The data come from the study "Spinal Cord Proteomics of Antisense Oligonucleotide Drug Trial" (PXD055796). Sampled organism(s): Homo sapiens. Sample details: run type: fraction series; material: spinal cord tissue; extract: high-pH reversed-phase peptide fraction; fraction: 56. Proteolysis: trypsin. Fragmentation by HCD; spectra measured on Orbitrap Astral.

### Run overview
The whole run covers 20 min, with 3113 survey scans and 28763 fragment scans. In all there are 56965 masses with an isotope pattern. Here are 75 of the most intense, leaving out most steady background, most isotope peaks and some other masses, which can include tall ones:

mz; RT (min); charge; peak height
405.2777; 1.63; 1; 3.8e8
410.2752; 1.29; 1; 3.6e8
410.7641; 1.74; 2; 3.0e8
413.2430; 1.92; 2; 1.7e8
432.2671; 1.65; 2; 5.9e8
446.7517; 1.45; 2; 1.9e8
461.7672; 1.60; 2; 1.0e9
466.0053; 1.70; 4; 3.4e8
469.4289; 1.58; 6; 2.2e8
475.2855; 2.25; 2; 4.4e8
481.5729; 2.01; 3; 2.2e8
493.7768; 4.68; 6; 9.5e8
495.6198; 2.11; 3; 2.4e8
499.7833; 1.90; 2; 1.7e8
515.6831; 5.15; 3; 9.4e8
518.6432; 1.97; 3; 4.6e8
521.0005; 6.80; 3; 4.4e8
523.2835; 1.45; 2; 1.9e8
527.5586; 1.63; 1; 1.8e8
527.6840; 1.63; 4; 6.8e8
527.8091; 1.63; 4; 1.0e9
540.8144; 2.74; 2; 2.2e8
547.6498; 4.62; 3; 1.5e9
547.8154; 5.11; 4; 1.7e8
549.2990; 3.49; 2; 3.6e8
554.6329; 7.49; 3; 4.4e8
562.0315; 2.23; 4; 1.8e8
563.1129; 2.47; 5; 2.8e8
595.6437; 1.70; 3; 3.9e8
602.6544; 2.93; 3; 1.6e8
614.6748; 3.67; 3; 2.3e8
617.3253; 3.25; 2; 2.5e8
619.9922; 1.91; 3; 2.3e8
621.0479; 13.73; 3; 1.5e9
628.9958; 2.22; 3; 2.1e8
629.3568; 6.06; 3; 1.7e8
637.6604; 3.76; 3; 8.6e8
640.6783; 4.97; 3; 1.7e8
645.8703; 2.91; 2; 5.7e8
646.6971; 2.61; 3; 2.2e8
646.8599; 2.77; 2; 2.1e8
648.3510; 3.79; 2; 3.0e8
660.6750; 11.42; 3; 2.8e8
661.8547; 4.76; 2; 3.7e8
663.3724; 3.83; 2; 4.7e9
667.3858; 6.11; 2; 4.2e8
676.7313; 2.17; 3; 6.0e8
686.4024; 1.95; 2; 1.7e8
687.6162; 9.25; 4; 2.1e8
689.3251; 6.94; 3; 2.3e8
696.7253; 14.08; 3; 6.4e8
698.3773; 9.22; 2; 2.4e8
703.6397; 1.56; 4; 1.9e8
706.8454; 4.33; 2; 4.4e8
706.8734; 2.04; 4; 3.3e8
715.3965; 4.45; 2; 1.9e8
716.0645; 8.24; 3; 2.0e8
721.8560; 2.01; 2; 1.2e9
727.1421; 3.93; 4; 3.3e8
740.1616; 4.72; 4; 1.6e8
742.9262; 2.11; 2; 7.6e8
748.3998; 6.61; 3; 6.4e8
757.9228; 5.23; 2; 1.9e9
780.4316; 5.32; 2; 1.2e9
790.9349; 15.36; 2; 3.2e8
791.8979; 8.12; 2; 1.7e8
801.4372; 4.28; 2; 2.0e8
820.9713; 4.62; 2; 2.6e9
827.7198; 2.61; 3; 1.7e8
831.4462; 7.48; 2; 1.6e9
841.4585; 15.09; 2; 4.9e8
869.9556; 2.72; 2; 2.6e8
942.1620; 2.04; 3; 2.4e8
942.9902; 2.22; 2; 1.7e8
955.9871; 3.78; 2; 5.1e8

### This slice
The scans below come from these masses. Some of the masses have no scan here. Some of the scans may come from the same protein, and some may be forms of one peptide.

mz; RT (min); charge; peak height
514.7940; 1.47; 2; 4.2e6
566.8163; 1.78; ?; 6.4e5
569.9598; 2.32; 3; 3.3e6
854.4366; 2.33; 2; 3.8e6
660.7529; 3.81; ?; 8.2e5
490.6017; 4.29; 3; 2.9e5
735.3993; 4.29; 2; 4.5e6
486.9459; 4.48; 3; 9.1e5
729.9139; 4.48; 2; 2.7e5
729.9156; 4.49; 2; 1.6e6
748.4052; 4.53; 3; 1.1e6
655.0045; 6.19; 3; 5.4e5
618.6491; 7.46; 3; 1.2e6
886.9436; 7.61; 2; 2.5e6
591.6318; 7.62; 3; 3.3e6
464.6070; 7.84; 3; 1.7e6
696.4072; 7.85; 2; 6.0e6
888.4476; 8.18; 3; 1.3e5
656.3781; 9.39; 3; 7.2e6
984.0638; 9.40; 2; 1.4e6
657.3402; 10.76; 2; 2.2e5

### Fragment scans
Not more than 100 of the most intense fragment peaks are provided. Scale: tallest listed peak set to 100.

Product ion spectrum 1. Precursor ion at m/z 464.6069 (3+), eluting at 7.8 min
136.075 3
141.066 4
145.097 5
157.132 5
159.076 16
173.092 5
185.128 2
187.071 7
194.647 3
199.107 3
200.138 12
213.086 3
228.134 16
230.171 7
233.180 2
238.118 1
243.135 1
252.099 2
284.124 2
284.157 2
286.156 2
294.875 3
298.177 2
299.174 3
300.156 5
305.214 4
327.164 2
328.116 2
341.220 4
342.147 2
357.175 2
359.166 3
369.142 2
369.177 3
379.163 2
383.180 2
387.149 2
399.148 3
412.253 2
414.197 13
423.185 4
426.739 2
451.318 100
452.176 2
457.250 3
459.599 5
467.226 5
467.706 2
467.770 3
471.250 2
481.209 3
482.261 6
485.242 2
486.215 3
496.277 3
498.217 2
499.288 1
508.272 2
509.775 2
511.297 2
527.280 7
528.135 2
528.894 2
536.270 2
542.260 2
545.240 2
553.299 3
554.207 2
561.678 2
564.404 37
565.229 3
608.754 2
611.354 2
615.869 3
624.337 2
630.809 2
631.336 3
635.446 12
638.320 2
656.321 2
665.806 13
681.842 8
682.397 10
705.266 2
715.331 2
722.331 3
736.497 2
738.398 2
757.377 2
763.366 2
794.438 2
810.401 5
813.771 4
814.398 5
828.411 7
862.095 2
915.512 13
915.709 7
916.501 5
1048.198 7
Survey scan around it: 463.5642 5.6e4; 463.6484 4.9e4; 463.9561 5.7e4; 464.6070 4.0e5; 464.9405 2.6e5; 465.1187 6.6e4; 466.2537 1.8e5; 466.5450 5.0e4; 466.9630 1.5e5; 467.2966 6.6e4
Peak labels:
ion	m/z
y1	451.318
y2	564.404
a2	159.076
internal LN	228.134
b4	414.197
internal LN-28	200.138
y3	635.446
b8	828.411
b5	527.280
b2	187.071
internal TA	173.092
internal AL-28	157.132
b8-18	810.401
b3	300.156
internal TA-28	145.097
whole tag	305.214
internal LNI	341.220
internal ALN	299.174
internal AL	185.128
internal ALNI	412.253
b7	757.377
b6	656.321
internal NIE	357.175
b6-18	638.320
y4	736.497
a5	499.288
internal IE	243.135
Sequences that fit:
  DALNIETAIK[TMTpro] - confident

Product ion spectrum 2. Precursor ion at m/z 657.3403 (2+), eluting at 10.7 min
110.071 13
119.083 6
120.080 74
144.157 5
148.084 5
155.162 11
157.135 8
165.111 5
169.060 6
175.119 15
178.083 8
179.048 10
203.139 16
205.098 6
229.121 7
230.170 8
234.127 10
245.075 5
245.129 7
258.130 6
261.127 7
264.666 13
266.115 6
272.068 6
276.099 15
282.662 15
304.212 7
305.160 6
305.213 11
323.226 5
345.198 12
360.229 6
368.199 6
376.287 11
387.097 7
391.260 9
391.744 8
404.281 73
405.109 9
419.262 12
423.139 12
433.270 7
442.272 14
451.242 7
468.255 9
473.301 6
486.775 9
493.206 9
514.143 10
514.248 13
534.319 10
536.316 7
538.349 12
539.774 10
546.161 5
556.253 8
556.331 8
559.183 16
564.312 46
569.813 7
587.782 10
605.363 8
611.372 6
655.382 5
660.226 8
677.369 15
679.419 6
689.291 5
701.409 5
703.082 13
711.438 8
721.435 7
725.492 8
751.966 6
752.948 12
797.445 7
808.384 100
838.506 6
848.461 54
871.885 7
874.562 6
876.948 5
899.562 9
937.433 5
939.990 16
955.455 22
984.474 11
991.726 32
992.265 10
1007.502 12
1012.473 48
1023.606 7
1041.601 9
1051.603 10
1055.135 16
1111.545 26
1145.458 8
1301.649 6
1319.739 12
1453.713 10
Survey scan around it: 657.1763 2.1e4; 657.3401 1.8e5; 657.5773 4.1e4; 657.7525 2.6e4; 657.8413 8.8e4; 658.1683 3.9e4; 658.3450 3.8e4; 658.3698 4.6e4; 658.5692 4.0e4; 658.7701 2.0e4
Peak labels:
ion	m/z
b4	808.384
imm(F)	120.080
b1	404.281
b6	1012.473
b2	564.312
b7	1111.545
b5	955.455
y2	203.139
a6	984.474
whole tag	305.213
a1	376.287
internal C[Carbamidomethyl]ED	405.109
internal C[Carbamidomethyl]ED-18	387.097
a2	536.316
b5-18	937.433
Sequences that fit:
  [TMTpro]-VC[Carbamidomethyl]EDFGVIA - confident

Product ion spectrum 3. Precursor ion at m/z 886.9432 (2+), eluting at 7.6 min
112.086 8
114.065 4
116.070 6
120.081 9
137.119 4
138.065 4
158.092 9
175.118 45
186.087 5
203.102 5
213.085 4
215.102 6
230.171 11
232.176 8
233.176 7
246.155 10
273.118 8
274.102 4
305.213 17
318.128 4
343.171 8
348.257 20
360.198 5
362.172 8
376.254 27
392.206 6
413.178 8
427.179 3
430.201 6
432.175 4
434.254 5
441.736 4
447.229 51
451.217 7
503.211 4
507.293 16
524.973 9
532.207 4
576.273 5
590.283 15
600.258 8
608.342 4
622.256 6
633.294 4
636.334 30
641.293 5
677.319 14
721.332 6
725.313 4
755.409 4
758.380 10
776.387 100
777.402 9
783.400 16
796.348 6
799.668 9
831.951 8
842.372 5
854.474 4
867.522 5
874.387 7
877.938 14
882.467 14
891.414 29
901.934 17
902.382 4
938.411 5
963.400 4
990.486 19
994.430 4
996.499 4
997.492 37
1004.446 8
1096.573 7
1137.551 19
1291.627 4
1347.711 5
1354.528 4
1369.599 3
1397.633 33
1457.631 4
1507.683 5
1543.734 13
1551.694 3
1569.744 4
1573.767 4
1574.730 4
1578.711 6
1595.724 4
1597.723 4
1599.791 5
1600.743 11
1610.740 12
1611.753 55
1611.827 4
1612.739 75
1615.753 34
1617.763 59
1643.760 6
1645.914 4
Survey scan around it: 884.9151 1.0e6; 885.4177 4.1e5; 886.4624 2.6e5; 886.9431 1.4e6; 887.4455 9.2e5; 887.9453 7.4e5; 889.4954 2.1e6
Peak labels:
ion	m/z
y7	776.387
y4	447.229
y1	175.118
b6	997.492
y12	1397.633
b3	636.334
y8	891.414
b1	376.254
a1	348.257
y10	1137.551
y9	990.486
whole tag	305.213
b4	783.400
b2	507.293
b5	882.467
precursor-18(2+)	877.938
y6	677.319
y7-18	758.380
y2	246.155
imm(F)	120.081
y1-17	158.092
internal SNA	273.118
imm(R-17)	112.086
y3-17	343.171
internal FVD	362.172
b7	1096.573
y8-17	874.387
y4-17	430.201
internal VD	215.102
y5	576.273
y3	360.198
internal NA	186.087
a4	755.409
internal TESN	432.175
a3	608.342
internal TES	318.128
a5	854.474
Sequences that fit:
  [TMTpro]-AMEFVDVTESNAR - confident

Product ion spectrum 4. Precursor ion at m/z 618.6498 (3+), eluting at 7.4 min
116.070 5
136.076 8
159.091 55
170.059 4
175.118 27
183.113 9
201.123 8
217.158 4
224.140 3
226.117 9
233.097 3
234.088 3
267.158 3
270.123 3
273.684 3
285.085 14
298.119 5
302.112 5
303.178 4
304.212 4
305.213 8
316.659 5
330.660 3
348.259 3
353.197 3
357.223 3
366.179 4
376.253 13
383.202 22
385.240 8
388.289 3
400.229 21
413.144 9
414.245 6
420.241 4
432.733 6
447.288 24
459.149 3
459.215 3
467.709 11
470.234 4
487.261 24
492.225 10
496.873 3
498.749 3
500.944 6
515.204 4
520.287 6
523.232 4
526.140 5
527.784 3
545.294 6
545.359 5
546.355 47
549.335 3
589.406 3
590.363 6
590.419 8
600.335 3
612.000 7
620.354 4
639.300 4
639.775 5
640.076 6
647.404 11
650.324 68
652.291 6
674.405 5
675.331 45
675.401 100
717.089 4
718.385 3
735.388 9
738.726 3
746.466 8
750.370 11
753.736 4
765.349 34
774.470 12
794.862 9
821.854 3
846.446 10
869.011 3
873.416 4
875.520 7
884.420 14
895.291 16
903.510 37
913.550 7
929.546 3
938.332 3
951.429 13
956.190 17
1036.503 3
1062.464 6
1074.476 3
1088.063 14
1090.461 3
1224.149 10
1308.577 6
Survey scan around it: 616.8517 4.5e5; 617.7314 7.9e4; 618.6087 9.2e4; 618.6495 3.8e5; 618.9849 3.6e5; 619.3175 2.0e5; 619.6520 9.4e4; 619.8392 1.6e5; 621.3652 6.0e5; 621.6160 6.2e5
Peak labels: none made
Sequences that fit: not identified

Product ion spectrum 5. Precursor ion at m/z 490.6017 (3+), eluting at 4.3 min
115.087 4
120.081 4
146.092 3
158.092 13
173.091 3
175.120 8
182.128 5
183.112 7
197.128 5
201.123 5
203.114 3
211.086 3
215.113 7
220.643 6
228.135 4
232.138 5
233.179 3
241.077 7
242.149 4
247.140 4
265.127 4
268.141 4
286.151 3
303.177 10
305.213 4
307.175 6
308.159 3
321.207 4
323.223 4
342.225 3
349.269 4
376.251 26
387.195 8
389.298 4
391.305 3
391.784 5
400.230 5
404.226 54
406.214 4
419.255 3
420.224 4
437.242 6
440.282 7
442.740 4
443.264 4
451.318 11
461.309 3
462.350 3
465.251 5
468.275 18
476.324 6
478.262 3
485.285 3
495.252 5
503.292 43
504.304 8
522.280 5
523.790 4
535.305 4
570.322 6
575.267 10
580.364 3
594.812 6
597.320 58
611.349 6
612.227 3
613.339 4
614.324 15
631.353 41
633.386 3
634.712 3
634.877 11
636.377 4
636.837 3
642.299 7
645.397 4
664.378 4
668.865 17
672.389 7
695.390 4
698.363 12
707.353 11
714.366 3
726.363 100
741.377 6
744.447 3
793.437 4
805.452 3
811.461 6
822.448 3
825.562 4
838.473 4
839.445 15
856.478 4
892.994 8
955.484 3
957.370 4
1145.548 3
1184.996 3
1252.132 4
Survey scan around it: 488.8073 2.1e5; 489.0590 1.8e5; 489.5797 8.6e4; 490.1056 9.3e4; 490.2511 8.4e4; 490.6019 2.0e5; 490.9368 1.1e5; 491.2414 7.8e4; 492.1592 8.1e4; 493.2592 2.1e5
Peak labels:
ion	m/z
b3	726.363
b2	597.320
y4	404.226
y5	503.292
y6	631.353
b1	468.275
b4	839.445
y6-17	614.324
y1-17	158.092
a3	698.363
y3	303.177
y4-17	387.195
y1	175.120
y2-17	215.113
a1	440.282
internal VT-18	183.112
y6-18(2+)	307.175
y8(2+)	437.242
y2	232.138
internal VT	201.123
internal LQ	242.149
y6-18	613.339
internal QV	228.135
whole tag	305.213
internal TA	173.091
y3-17	286.151
y5-18	485.285
Sequences that fit:
  [TMTpro]-YEELQVTAGR - confident

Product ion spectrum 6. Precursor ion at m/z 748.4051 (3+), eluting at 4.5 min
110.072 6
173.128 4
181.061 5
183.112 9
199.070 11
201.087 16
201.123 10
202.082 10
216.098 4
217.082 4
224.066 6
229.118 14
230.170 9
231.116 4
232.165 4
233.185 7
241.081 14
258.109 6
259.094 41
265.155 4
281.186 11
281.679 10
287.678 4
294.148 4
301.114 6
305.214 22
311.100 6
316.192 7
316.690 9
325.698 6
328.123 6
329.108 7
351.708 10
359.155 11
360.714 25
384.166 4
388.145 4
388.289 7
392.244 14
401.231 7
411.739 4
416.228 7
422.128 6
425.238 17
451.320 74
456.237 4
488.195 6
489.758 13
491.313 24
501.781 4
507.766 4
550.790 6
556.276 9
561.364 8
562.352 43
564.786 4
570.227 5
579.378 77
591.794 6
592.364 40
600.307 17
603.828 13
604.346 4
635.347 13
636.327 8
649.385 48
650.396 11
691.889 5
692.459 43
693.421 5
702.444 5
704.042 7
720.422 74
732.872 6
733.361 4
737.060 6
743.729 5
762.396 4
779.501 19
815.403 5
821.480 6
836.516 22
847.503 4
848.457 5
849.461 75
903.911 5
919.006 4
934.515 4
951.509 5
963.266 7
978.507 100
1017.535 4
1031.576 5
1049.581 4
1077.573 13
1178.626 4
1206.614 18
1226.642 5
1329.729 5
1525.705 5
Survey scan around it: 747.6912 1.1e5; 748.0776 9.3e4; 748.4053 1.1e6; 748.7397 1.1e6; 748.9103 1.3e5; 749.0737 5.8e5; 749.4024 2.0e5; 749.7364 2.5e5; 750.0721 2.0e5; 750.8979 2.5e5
Peak labels:
ion	m/z
b7	978.507
y2	579.378
b6	849.461
b5	720.422
y1	451.320
b4	649.385
y2-17	562.352
y3	692.459
internal EE	259.094
b3	592.364
b2	491.313
whole tag	305.214
y5	836.516
y4	779.501
b9	1206.614
internal AE	201.087
b1	392.244
internal EE-18	241.081
internal EV	229.118
b8	1077.573
internal TGAE	359.155
internal ES-18	199.070
internal VT	201.123
internal SN	202.082
y2-17(2+)	281.679
internal VT-18	183.112
y2-18	561.364
internal GAE	258.109
internal ESNG	388.145
internal VT-28	173.128
a8	1049.581
y11(2+)	762.396
a9	1178.626
internal ES	217.082
Sequences that fit:
  [TMTpro]-SVTGAEEVESNGSLQK[TMTpro] - confident

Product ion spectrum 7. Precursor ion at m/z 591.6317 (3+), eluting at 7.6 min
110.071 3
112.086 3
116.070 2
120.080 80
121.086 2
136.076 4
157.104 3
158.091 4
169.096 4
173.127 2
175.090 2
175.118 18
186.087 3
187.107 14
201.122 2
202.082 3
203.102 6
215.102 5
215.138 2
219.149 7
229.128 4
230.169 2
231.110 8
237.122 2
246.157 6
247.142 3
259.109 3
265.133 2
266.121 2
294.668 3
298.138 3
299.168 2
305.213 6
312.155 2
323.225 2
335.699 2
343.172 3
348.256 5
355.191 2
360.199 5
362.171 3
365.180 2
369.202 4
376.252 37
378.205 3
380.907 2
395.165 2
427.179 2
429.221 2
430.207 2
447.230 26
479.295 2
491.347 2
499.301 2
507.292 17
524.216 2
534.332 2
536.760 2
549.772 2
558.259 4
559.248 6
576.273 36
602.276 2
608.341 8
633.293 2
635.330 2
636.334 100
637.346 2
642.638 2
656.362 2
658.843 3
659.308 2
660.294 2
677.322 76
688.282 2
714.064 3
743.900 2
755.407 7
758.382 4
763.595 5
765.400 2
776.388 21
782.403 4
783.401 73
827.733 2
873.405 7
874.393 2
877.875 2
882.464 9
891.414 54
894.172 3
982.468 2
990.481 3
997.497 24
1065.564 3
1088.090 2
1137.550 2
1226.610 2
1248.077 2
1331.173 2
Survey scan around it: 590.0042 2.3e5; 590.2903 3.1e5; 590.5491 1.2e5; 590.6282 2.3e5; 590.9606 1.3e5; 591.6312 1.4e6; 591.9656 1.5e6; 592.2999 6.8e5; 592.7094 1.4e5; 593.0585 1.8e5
Same neutral mass as scan 3, at another charge and at about the same time. Recurring here: that scan's y3, y4, y5, y6, y7, y8, y9 and y10.
Peak labels:
ion	m/z
b3	636.334
imm(F)	120.080
y6	677.322
b4	783.401
y8	891.414
b1	376.252
y5	576.273
y4	447.230
b6	997.497
y7	776.388
y1	175.118
b2	507.292
internal VD-28	187.107
b5	882.464
a3	608.341
internal FV-28	219.149
a4	755.407
y8-18	873.405
y2	246.157
y5-17	559.248
whole tag	305.213
internal VD	215.102
y3	360.199
a1	348.256
y1-17	158.091
y5-18	558.259
y7-18	758.382
y2-17	229.128
internal NA	186.087
y3-17	343.172
internal FVD	362.171
internal SN	202.082
imm(R-17)	112.086
y9	990.481
internal FV	247.142
y8-17	874.393
y4-17	430.207
y10	1137.550
internal VT	201.122
y6-17	660.294
a2	479.295
y4-18	429.221
y6-18	659.308
internal VT-28	173.127
Sequences that fit:
  [TMTpro]-AMEFVDVTESNAR - confident

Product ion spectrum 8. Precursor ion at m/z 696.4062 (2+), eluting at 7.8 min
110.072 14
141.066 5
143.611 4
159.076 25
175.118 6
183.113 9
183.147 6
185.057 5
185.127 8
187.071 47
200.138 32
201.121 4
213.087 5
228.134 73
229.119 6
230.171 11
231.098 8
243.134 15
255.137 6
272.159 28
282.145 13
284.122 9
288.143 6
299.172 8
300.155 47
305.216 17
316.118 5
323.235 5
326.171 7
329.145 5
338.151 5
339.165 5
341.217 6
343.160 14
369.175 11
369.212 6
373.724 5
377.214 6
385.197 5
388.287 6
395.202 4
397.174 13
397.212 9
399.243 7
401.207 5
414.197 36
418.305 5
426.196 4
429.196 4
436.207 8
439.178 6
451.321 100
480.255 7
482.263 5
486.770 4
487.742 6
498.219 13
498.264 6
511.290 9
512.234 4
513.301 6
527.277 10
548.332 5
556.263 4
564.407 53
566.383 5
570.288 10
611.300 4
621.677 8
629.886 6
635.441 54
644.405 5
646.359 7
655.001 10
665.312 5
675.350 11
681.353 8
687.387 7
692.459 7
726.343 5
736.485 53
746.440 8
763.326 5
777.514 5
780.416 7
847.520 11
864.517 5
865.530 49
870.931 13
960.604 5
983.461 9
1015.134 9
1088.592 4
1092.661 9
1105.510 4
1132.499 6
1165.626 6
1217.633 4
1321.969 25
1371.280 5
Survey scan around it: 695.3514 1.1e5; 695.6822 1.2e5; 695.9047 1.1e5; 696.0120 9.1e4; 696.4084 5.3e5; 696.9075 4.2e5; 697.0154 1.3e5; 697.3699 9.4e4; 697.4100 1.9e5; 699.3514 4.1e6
Same neutral mass as scan 1, in a different charge state and at about the same time. Recurring here: scan 1's b2, b3, b4, b5, y1, y2, y3 and y4.
Peak labels:
ion	m/z
y1	451.321
internal LN	228.134
y3	635.441
y2	564.407
y4	736.485
y5	865.530
b2	187.071
b3	300.155
b4	414.197
internal LN-28	200.138
a3	272.159
a2	159.076
whole tag	305.216
internal IE	243.134
b3-18	282.145
b4-17	397.174
y5-18	847.520
b5	527.277
y7	1092.661
internal ALN	299.172
internal AL	185.127
internal ET	231.098
y9-18(2+)	629.886
internal LNI	341.217
y6-18	960.604
internal ET-18	213.087
Sequences that fit:
  DALNIETAIK[TMTpro] - confident

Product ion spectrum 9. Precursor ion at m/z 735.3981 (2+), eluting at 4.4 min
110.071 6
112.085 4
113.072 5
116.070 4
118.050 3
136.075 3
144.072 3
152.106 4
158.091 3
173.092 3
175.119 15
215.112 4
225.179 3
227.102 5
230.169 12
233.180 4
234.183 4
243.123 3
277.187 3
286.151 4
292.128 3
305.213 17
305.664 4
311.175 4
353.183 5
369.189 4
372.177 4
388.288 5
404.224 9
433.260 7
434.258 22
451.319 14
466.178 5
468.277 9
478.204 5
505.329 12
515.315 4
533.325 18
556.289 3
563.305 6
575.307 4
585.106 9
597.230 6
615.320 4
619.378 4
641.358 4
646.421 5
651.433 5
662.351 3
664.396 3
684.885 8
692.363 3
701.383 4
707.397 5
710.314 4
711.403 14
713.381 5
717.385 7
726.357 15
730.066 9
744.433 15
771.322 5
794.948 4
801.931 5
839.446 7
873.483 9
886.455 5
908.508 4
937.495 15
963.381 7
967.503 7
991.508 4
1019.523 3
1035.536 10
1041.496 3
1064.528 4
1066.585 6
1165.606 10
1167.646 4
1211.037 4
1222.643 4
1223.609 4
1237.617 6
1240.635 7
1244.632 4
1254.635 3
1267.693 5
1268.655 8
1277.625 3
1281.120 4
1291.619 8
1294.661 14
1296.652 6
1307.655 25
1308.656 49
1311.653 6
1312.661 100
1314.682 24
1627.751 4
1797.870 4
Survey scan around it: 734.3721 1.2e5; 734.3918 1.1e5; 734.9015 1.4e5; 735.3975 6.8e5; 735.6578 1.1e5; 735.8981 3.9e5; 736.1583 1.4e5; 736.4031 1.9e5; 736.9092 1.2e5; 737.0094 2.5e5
Same neutral mass as scan 5, in a different charge state and at about the same time. The peaks in common include that scan's b1, b3, b4, y1 and y4.
Peak labels:
ion	m/z
whole tag	305.213
b3	726.357
y7	744.433
y1	175.119
y8	873.483
y4	404.224
b1	468.277
b5	967.503
b4	839.446
b6	1066.585
y3-17	286.151
y2-17	215.112
imm(R-17)	112.085
y1-17	158.091
imm(Y)	136.075
Sequences that fit:
  [TMTpro]-YEELQVTAGR - probable

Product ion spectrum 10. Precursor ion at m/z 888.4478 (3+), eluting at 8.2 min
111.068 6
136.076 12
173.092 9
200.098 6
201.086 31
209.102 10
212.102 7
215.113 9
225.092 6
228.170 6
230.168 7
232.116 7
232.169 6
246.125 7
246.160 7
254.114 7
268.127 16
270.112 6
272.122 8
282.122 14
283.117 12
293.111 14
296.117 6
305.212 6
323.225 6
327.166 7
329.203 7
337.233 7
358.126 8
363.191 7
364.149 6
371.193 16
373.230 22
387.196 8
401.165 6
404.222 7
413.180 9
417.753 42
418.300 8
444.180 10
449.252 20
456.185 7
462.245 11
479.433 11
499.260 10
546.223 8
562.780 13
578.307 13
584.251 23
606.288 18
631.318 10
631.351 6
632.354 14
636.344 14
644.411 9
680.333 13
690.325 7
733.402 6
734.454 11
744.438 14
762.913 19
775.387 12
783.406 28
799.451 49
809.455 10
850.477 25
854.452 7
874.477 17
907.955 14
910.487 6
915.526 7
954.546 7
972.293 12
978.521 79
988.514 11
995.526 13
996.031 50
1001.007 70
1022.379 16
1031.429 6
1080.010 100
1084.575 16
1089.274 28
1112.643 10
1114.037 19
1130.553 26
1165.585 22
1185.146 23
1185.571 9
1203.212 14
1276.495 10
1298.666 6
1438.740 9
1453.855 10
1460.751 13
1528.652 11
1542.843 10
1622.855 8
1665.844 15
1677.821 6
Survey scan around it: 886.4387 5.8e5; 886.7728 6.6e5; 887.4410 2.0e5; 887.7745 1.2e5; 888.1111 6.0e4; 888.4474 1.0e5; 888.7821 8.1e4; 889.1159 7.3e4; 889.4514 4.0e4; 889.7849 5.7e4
Peak labels:
ion	m/z
y11(2+)	799.451
b2	201.086
b16(2+)	1130.553
y10	1165.585
y7	744.438
y14(2+)	995.526
imm(Y)	136.076
a2	173.092
y2-17	215.113
b3	272.122
y4-17	387.196
y4	404.222
b3-18	254.114
y6	631.351
b4	401.165
whole tag	305.212
Sequences that fit:
  AEAESWYQTK[TMTpro]YEELQVTAGR - probable

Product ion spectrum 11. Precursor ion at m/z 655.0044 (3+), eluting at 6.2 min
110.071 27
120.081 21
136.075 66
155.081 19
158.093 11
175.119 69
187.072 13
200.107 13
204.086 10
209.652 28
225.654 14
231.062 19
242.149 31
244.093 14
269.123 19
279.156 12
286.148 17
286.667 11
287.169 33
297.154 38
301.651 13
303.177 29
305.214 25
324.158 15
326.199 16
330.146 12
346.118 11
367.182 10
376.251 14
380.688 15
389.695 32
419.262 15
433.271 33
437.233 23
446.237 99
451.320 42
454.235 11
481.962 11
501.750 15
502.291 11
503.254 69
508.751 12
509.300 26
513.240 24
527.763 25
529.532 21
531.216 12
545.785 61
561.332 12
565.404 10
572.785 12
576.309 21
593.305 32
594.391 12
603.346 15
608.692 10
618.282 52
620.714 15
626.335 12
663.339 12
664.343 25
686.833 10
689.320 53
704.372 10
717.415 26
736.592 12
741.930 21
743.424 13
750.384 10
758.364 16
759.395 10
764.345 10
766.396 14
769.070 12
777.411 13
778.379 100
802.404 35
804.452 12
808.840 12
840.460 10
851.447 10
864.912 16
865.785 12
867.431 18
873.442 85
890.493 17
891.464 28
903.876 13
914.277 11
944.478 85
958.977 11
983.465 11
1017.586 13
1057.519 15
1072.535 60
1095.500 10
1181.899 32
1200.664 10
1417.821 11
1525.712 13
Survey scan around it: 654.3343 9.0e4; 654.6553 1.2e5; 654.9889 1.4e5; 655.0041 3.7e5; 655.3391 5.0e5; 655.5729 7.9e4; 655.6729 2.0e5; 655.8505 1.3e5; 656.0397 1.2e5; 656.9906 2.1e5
Peak labels:
ion	m/z
b4	778.379
y8	873.442
y9	944.478
y4	503.254
y1	175.119
y10	1072.535
y6	689.320
y5	618.282
y7	802.404
b1	433.271
b2	593.305
y2	303.177
b5	891.464
b3	664.343
y10-18(2+)	527.763
whole tag	305.214
y2-17	286.148
y1-17	158.093
internal C[Carbamidomethyl]AN	346.118
a4	750.384
Sequences that fit:
  [TMTpro]-QC[Carbamidomethyl]ANLQAAIADAEQR - confident

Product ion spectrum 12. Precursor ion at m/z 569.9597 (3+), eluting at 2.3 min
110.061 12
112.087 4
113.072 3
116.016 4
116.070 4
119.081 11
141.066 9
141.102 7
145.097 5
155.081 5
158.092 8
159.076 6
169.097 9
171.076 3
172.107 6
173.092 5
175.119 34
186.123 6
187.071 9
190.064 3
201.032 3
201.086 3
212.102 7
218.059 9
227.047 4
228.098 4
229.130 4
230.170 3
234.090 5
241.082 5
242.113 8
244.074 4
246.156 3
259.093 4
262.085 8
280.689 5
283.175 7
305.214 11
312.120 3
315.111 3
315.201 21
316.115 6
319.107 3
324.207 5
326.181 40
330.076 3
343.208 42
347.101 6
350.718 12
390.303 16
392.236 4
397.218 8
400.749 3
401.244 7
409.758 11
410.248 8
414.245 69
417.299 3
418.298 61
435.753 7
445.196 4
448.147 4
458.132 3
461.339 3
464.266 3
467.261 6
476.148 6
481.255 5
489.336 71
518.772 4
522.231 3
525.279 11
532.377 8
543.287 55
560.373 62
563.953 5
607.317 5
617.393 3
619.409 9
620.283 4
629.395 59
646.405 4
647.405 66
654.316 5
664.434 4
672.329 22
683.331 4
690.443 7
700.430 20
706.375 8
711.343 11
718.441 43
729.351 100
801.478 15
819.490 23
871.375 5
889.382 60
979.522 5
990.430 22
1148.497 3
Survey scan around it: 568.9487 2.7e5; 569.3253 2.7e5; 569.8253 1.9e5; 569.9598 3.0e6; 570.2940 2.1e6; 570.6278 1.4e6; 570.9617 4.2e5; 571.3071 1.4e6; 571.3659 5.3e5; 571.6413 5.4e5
Peak labels:
ion	m/z
y7	729.351
b2	489.336
y4	414.245
b4	647.405
b3	560.373
b1	418.298
y8	889.382
b4-18	629.395
y5	543.287
b5	718.441
y3	343.208
y3-17	326.181
y1	175.119
b6	819.490
y6	672.329
y9	990.430
b5-18	700.430
a1	390.303
b6-18	801.478
y7-18	711.343
y5-18	525.279
whole tag	305.214
internal AS-18	141.066
internal GE	187.071
a4	619.409
internal AP	169.097
internal C[Carbamidomethyl]G	218.059
internal TC[Carbamidomethyl]	262.085
y4-17	397.218
y1-17	158.092
a3	532.377
a5	690.443
internal AP-28	141.102
internal C[Carbamidomethyl]GE	347.101
internal AS	159.076
internal GEE	316.115
internal C[Carbamidomethyl]GEE	476.148
y3(2+)	172.107
y8-18	871.375
internal AT-28	145.097
internal AT-18	155.081
b7	979.522
internal AT	173.092
internal EE-18	241.082
internal TC[Carbamidomethyl]-28	234.090
y6-18	654.316
precursor-18(3+)	563.953
imm(R-17)	112.087
internal EE	259.093
y2-17	229.130
internal TC[Carbamidomethyl]-18	244.074
internal TC[Carbamidomethyl]GE	448.147
y8(2+)	445.196
internal TC[Carbamidomethyl]G	319.107
internal C[Carbamidomethyl]G-28	190.064
a2	461.339
y10-18(2+)	522.231
internal EA	201.086
y11	1148.497
y2	246.156
Sequences that fit:
  [TMTpro]-IAASATC[Carbamidomethyl]GEEAPAR - confident

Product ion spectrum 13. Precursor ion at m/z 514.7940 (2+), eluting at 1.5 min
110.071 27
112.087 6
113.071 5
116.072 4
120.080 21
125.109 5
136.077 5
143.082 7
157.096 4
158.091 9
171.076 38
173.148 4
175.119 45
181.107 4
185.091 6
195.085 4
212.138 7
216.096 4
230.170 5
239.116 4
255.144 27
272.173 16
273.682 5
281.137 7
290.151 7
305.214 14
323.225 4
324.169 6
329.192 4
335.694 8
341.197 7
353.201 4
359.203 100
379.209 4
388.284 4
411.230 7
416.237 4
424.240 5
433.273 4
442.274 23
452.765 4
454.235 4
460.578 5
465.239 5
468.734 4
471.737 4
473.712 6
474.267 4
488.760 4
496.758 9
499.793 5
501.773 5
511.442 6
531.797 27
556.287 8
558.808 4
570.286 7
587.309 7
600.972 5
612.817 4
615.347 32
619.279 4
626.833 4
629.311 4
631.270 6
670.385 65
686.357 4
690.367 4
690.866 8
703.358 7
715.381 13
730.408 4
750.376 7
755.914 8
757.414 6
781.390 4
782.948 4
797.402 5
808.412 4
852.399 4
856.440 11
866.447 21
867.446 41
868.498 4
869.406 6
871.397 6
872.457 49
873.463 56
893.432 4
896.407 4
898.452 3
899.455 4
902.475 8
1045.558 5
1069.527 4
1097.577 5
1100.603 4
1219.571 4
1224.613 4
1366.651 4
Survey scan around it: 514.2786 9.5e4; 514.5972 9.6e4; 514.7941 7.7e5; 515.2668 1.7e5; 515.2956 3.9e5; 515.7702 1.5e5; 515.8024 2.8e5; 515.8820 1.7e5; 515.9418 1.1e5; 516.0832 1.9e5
Peak labels: none made
Sequences that fit: unassigned

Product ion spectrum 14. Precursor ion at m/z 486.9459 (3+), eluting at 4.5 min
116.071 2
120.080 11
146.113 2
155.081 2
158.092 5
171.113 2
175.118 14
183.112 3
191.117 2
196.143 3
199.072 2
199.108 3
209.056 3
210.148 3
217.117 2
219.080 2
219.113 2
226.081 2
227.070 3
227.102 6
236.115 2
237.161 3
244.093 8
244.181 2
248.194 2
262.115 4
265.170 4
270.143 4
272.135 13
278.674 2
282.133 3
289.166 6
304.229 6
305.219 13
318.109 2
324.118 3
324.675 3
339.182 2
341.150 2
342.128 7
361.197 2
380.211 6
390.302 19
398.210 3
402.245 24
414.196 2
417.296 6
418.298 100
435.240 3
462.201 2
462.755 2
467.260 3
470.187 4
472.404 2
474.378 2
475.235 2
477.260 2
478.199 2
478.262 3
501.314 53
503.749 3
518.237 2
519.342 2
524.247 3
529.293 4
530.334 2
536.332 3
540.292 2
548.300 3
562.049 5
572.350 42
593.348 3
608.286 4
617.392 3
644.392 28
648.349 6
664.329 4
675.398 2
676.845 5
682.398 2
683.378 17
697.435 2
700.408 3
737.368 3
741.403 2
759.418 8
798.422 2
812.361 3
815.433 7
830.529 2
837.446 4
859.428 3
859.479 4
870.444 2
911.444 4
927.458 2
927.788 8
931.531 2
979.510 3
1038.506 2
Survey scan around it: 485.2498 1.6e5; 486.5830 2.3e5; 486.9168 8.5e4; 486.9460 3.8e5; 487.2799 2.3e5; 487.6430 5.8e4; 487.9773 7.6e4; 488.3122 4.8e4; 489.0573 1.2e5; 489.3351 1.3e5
Peak labels:
ion	m/z
b1	418.298
y4	501.314
y5	572.350
b3	644.392
y3	402.245
a1	390.302
y6-17	683.378
y1	175.118
y2-17	272.135
internal DQ	244.093
b4	759.418
internal PED	342.128
y7	815.433
internal PE	227.102
y1-17	158.092
internal PEDQ	470.187
y6	700.408
internal PED-18	324.118
internal PE-28	199.108
internal AV	171.113
b5-17	870.444
internal DQAV	414.196
b4-18	741.403
y8-17	927.458
Sequences that fit:
  [TMTpro]-LPEDQAVINR - confident

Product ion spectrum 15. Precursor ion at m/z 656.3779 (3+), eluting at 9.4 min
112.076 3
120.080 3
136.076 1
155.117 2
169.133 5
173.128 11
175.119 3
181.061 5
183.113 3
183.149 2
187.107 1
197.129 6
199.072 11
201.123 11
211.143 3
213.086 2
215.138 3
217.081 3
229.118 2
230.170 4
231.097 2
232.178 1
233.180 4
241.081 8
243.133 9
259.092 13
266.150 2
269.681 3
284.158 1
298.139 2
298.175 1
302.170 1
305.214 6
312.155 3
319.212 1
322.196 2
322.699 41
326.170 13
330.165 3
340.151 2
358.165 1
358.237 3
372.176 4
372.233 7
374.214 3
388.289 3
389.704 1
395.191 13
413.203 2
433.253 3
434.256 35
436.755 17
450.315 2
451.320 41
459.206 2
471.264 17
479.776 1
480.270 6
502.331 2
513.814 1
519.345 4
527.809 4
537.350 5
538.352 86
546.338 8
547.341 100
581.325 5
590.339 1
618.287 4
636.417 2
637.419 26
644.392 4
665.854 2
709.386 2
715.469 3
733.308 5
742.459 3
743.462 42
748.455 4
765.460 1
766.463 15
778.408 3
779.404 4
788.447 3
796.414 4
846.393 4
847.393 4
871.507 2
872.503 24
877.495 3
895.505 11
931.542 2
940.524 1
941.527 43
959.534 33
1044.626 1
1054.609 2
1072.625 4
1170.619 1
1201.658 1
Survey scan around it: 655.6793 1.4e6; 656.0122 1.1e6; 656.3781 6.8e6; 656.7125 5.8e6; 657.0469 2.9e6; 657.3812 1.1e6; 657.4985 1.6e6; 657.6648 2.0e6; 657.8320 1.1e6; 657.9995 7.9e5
Peak labels:
ion	m/z
b2	547.341
y2	538.352
b6-18	941.527
b4	743.462
y1	451.320
b1	434.256
b6	959.534
y3	637.419
b5	872.503
y4	766.463
internal EE	259.092
internal PVE	326.170
internal ES-18	199.072
internal SI	201.123
internal SI-28	173.128
y5	895.505
internal IE	243.133
internal EE-18	241.081
internal PV	197.129
whole tag	305.214
internal PV-28	169.133
b7	1072.625
internal IEE	372.176
a2	519.345
b3	644.392
y4-18	748.455
a4	715.469
internal ESI-18	312.155
internal ESI	330.165
y2(2+)	269.681
y5-18	877.495
internal IE-28	215.138
internal ES	217.081
internal SI-18	183.113
internal IP	211.143
b7-18	1054.609
internal PVES	413.203
internal VE	229.118
internal IP-28	183.149
internal ESIE	459.206
internal EE-28	231.097
a6	931.542
a7	1044.626
internal VS	187.107
b8	1201.658
y3(2+)	319.212
Sequences that fit:
  [TMTpro]-EIPVESIEEVSK[TMTpro] - confident

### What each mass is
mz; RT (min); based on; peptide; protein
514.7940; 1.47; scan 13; not assigned; -
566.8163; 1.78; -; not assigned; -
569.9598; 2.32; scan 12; [TMTpro]-IAASATC[Carbamidomethyl]GEEAPAR; LAMA5
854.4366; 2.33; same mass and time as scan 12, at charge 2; [TMTpro]-IAASATC[Carbamidomethyl]GEEAPAR; LAMA5
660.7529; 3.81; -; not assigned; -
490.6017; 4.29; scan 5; [TMTpro]-YEELQVTAGR; KRT6A (or a close relative), a contaminant
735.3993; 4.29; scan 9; [TMTpro]-YEELQVTAGR; KRT6A (or a close relative), a contaminant
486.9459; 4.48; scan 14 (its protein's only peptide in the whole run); [TMTpro]-LPEDQAVINR; DHODH (rests on one peptide)
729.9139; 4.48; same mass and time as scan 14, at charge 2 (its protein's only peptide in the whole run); [TMTpro]-LPEDQAVINR; DHODH (rests on one peptide)
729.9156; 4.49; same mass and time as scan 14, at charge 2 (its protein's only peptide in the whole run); [TMTpro]-LPEDQAVINR; DHODH (rests on one peptide)
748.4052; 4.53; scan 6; [TMTpro]-SVTGAEEVESNGSLQK[TMTpro]; CAPN2
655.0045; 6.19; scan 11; [TMTpro]-QC[Carbamidomethyl]ANLQAAIADAEQR; KRT6A (or a close relative), a contaminant
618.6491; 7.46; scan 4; not assigned; -
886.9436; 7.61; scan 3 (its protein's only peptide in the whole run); [TMTpro]-AMEFVDVTESNAR; GATD1 (rests on one peptide)
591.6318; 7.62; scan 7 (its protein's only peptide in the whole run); [TMTpro]-AMEFVDVTESNAR; GATD1 (rests on one peptide)
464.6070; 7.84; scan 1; DALNIETAIK[TMTpro]; ANXA2 (or a close relative)
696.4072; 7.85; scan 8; DALNIETAIK[TMTpro]; ANXA2 (or a close relative)
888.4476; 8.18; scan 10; AEAESWYQTK[TMTpro]YEELQVTAGR; KRT6A (or a close relative), a contaminant
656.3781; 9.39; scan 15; [TMTpro]-EIPVESIEEVSK[TMTpro]; OGA
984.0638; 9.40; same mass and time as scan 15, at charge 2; [TMTpro]-EIPVESIEEVSK[TMTpro]; OGA
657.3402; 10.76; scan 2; [TMTpro]-VC[Carbamidomethyl]EDFGVIA; GLUL

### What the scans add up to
- Scans 5, 9, 10 and 11: 3 peptides of Keratin, type II cytoskeletal 6A (KRT6A, P02538), a common contaminant. These scans cover residues 350-369 and 401-415 of its 564 residues. Each could also come from a close relative.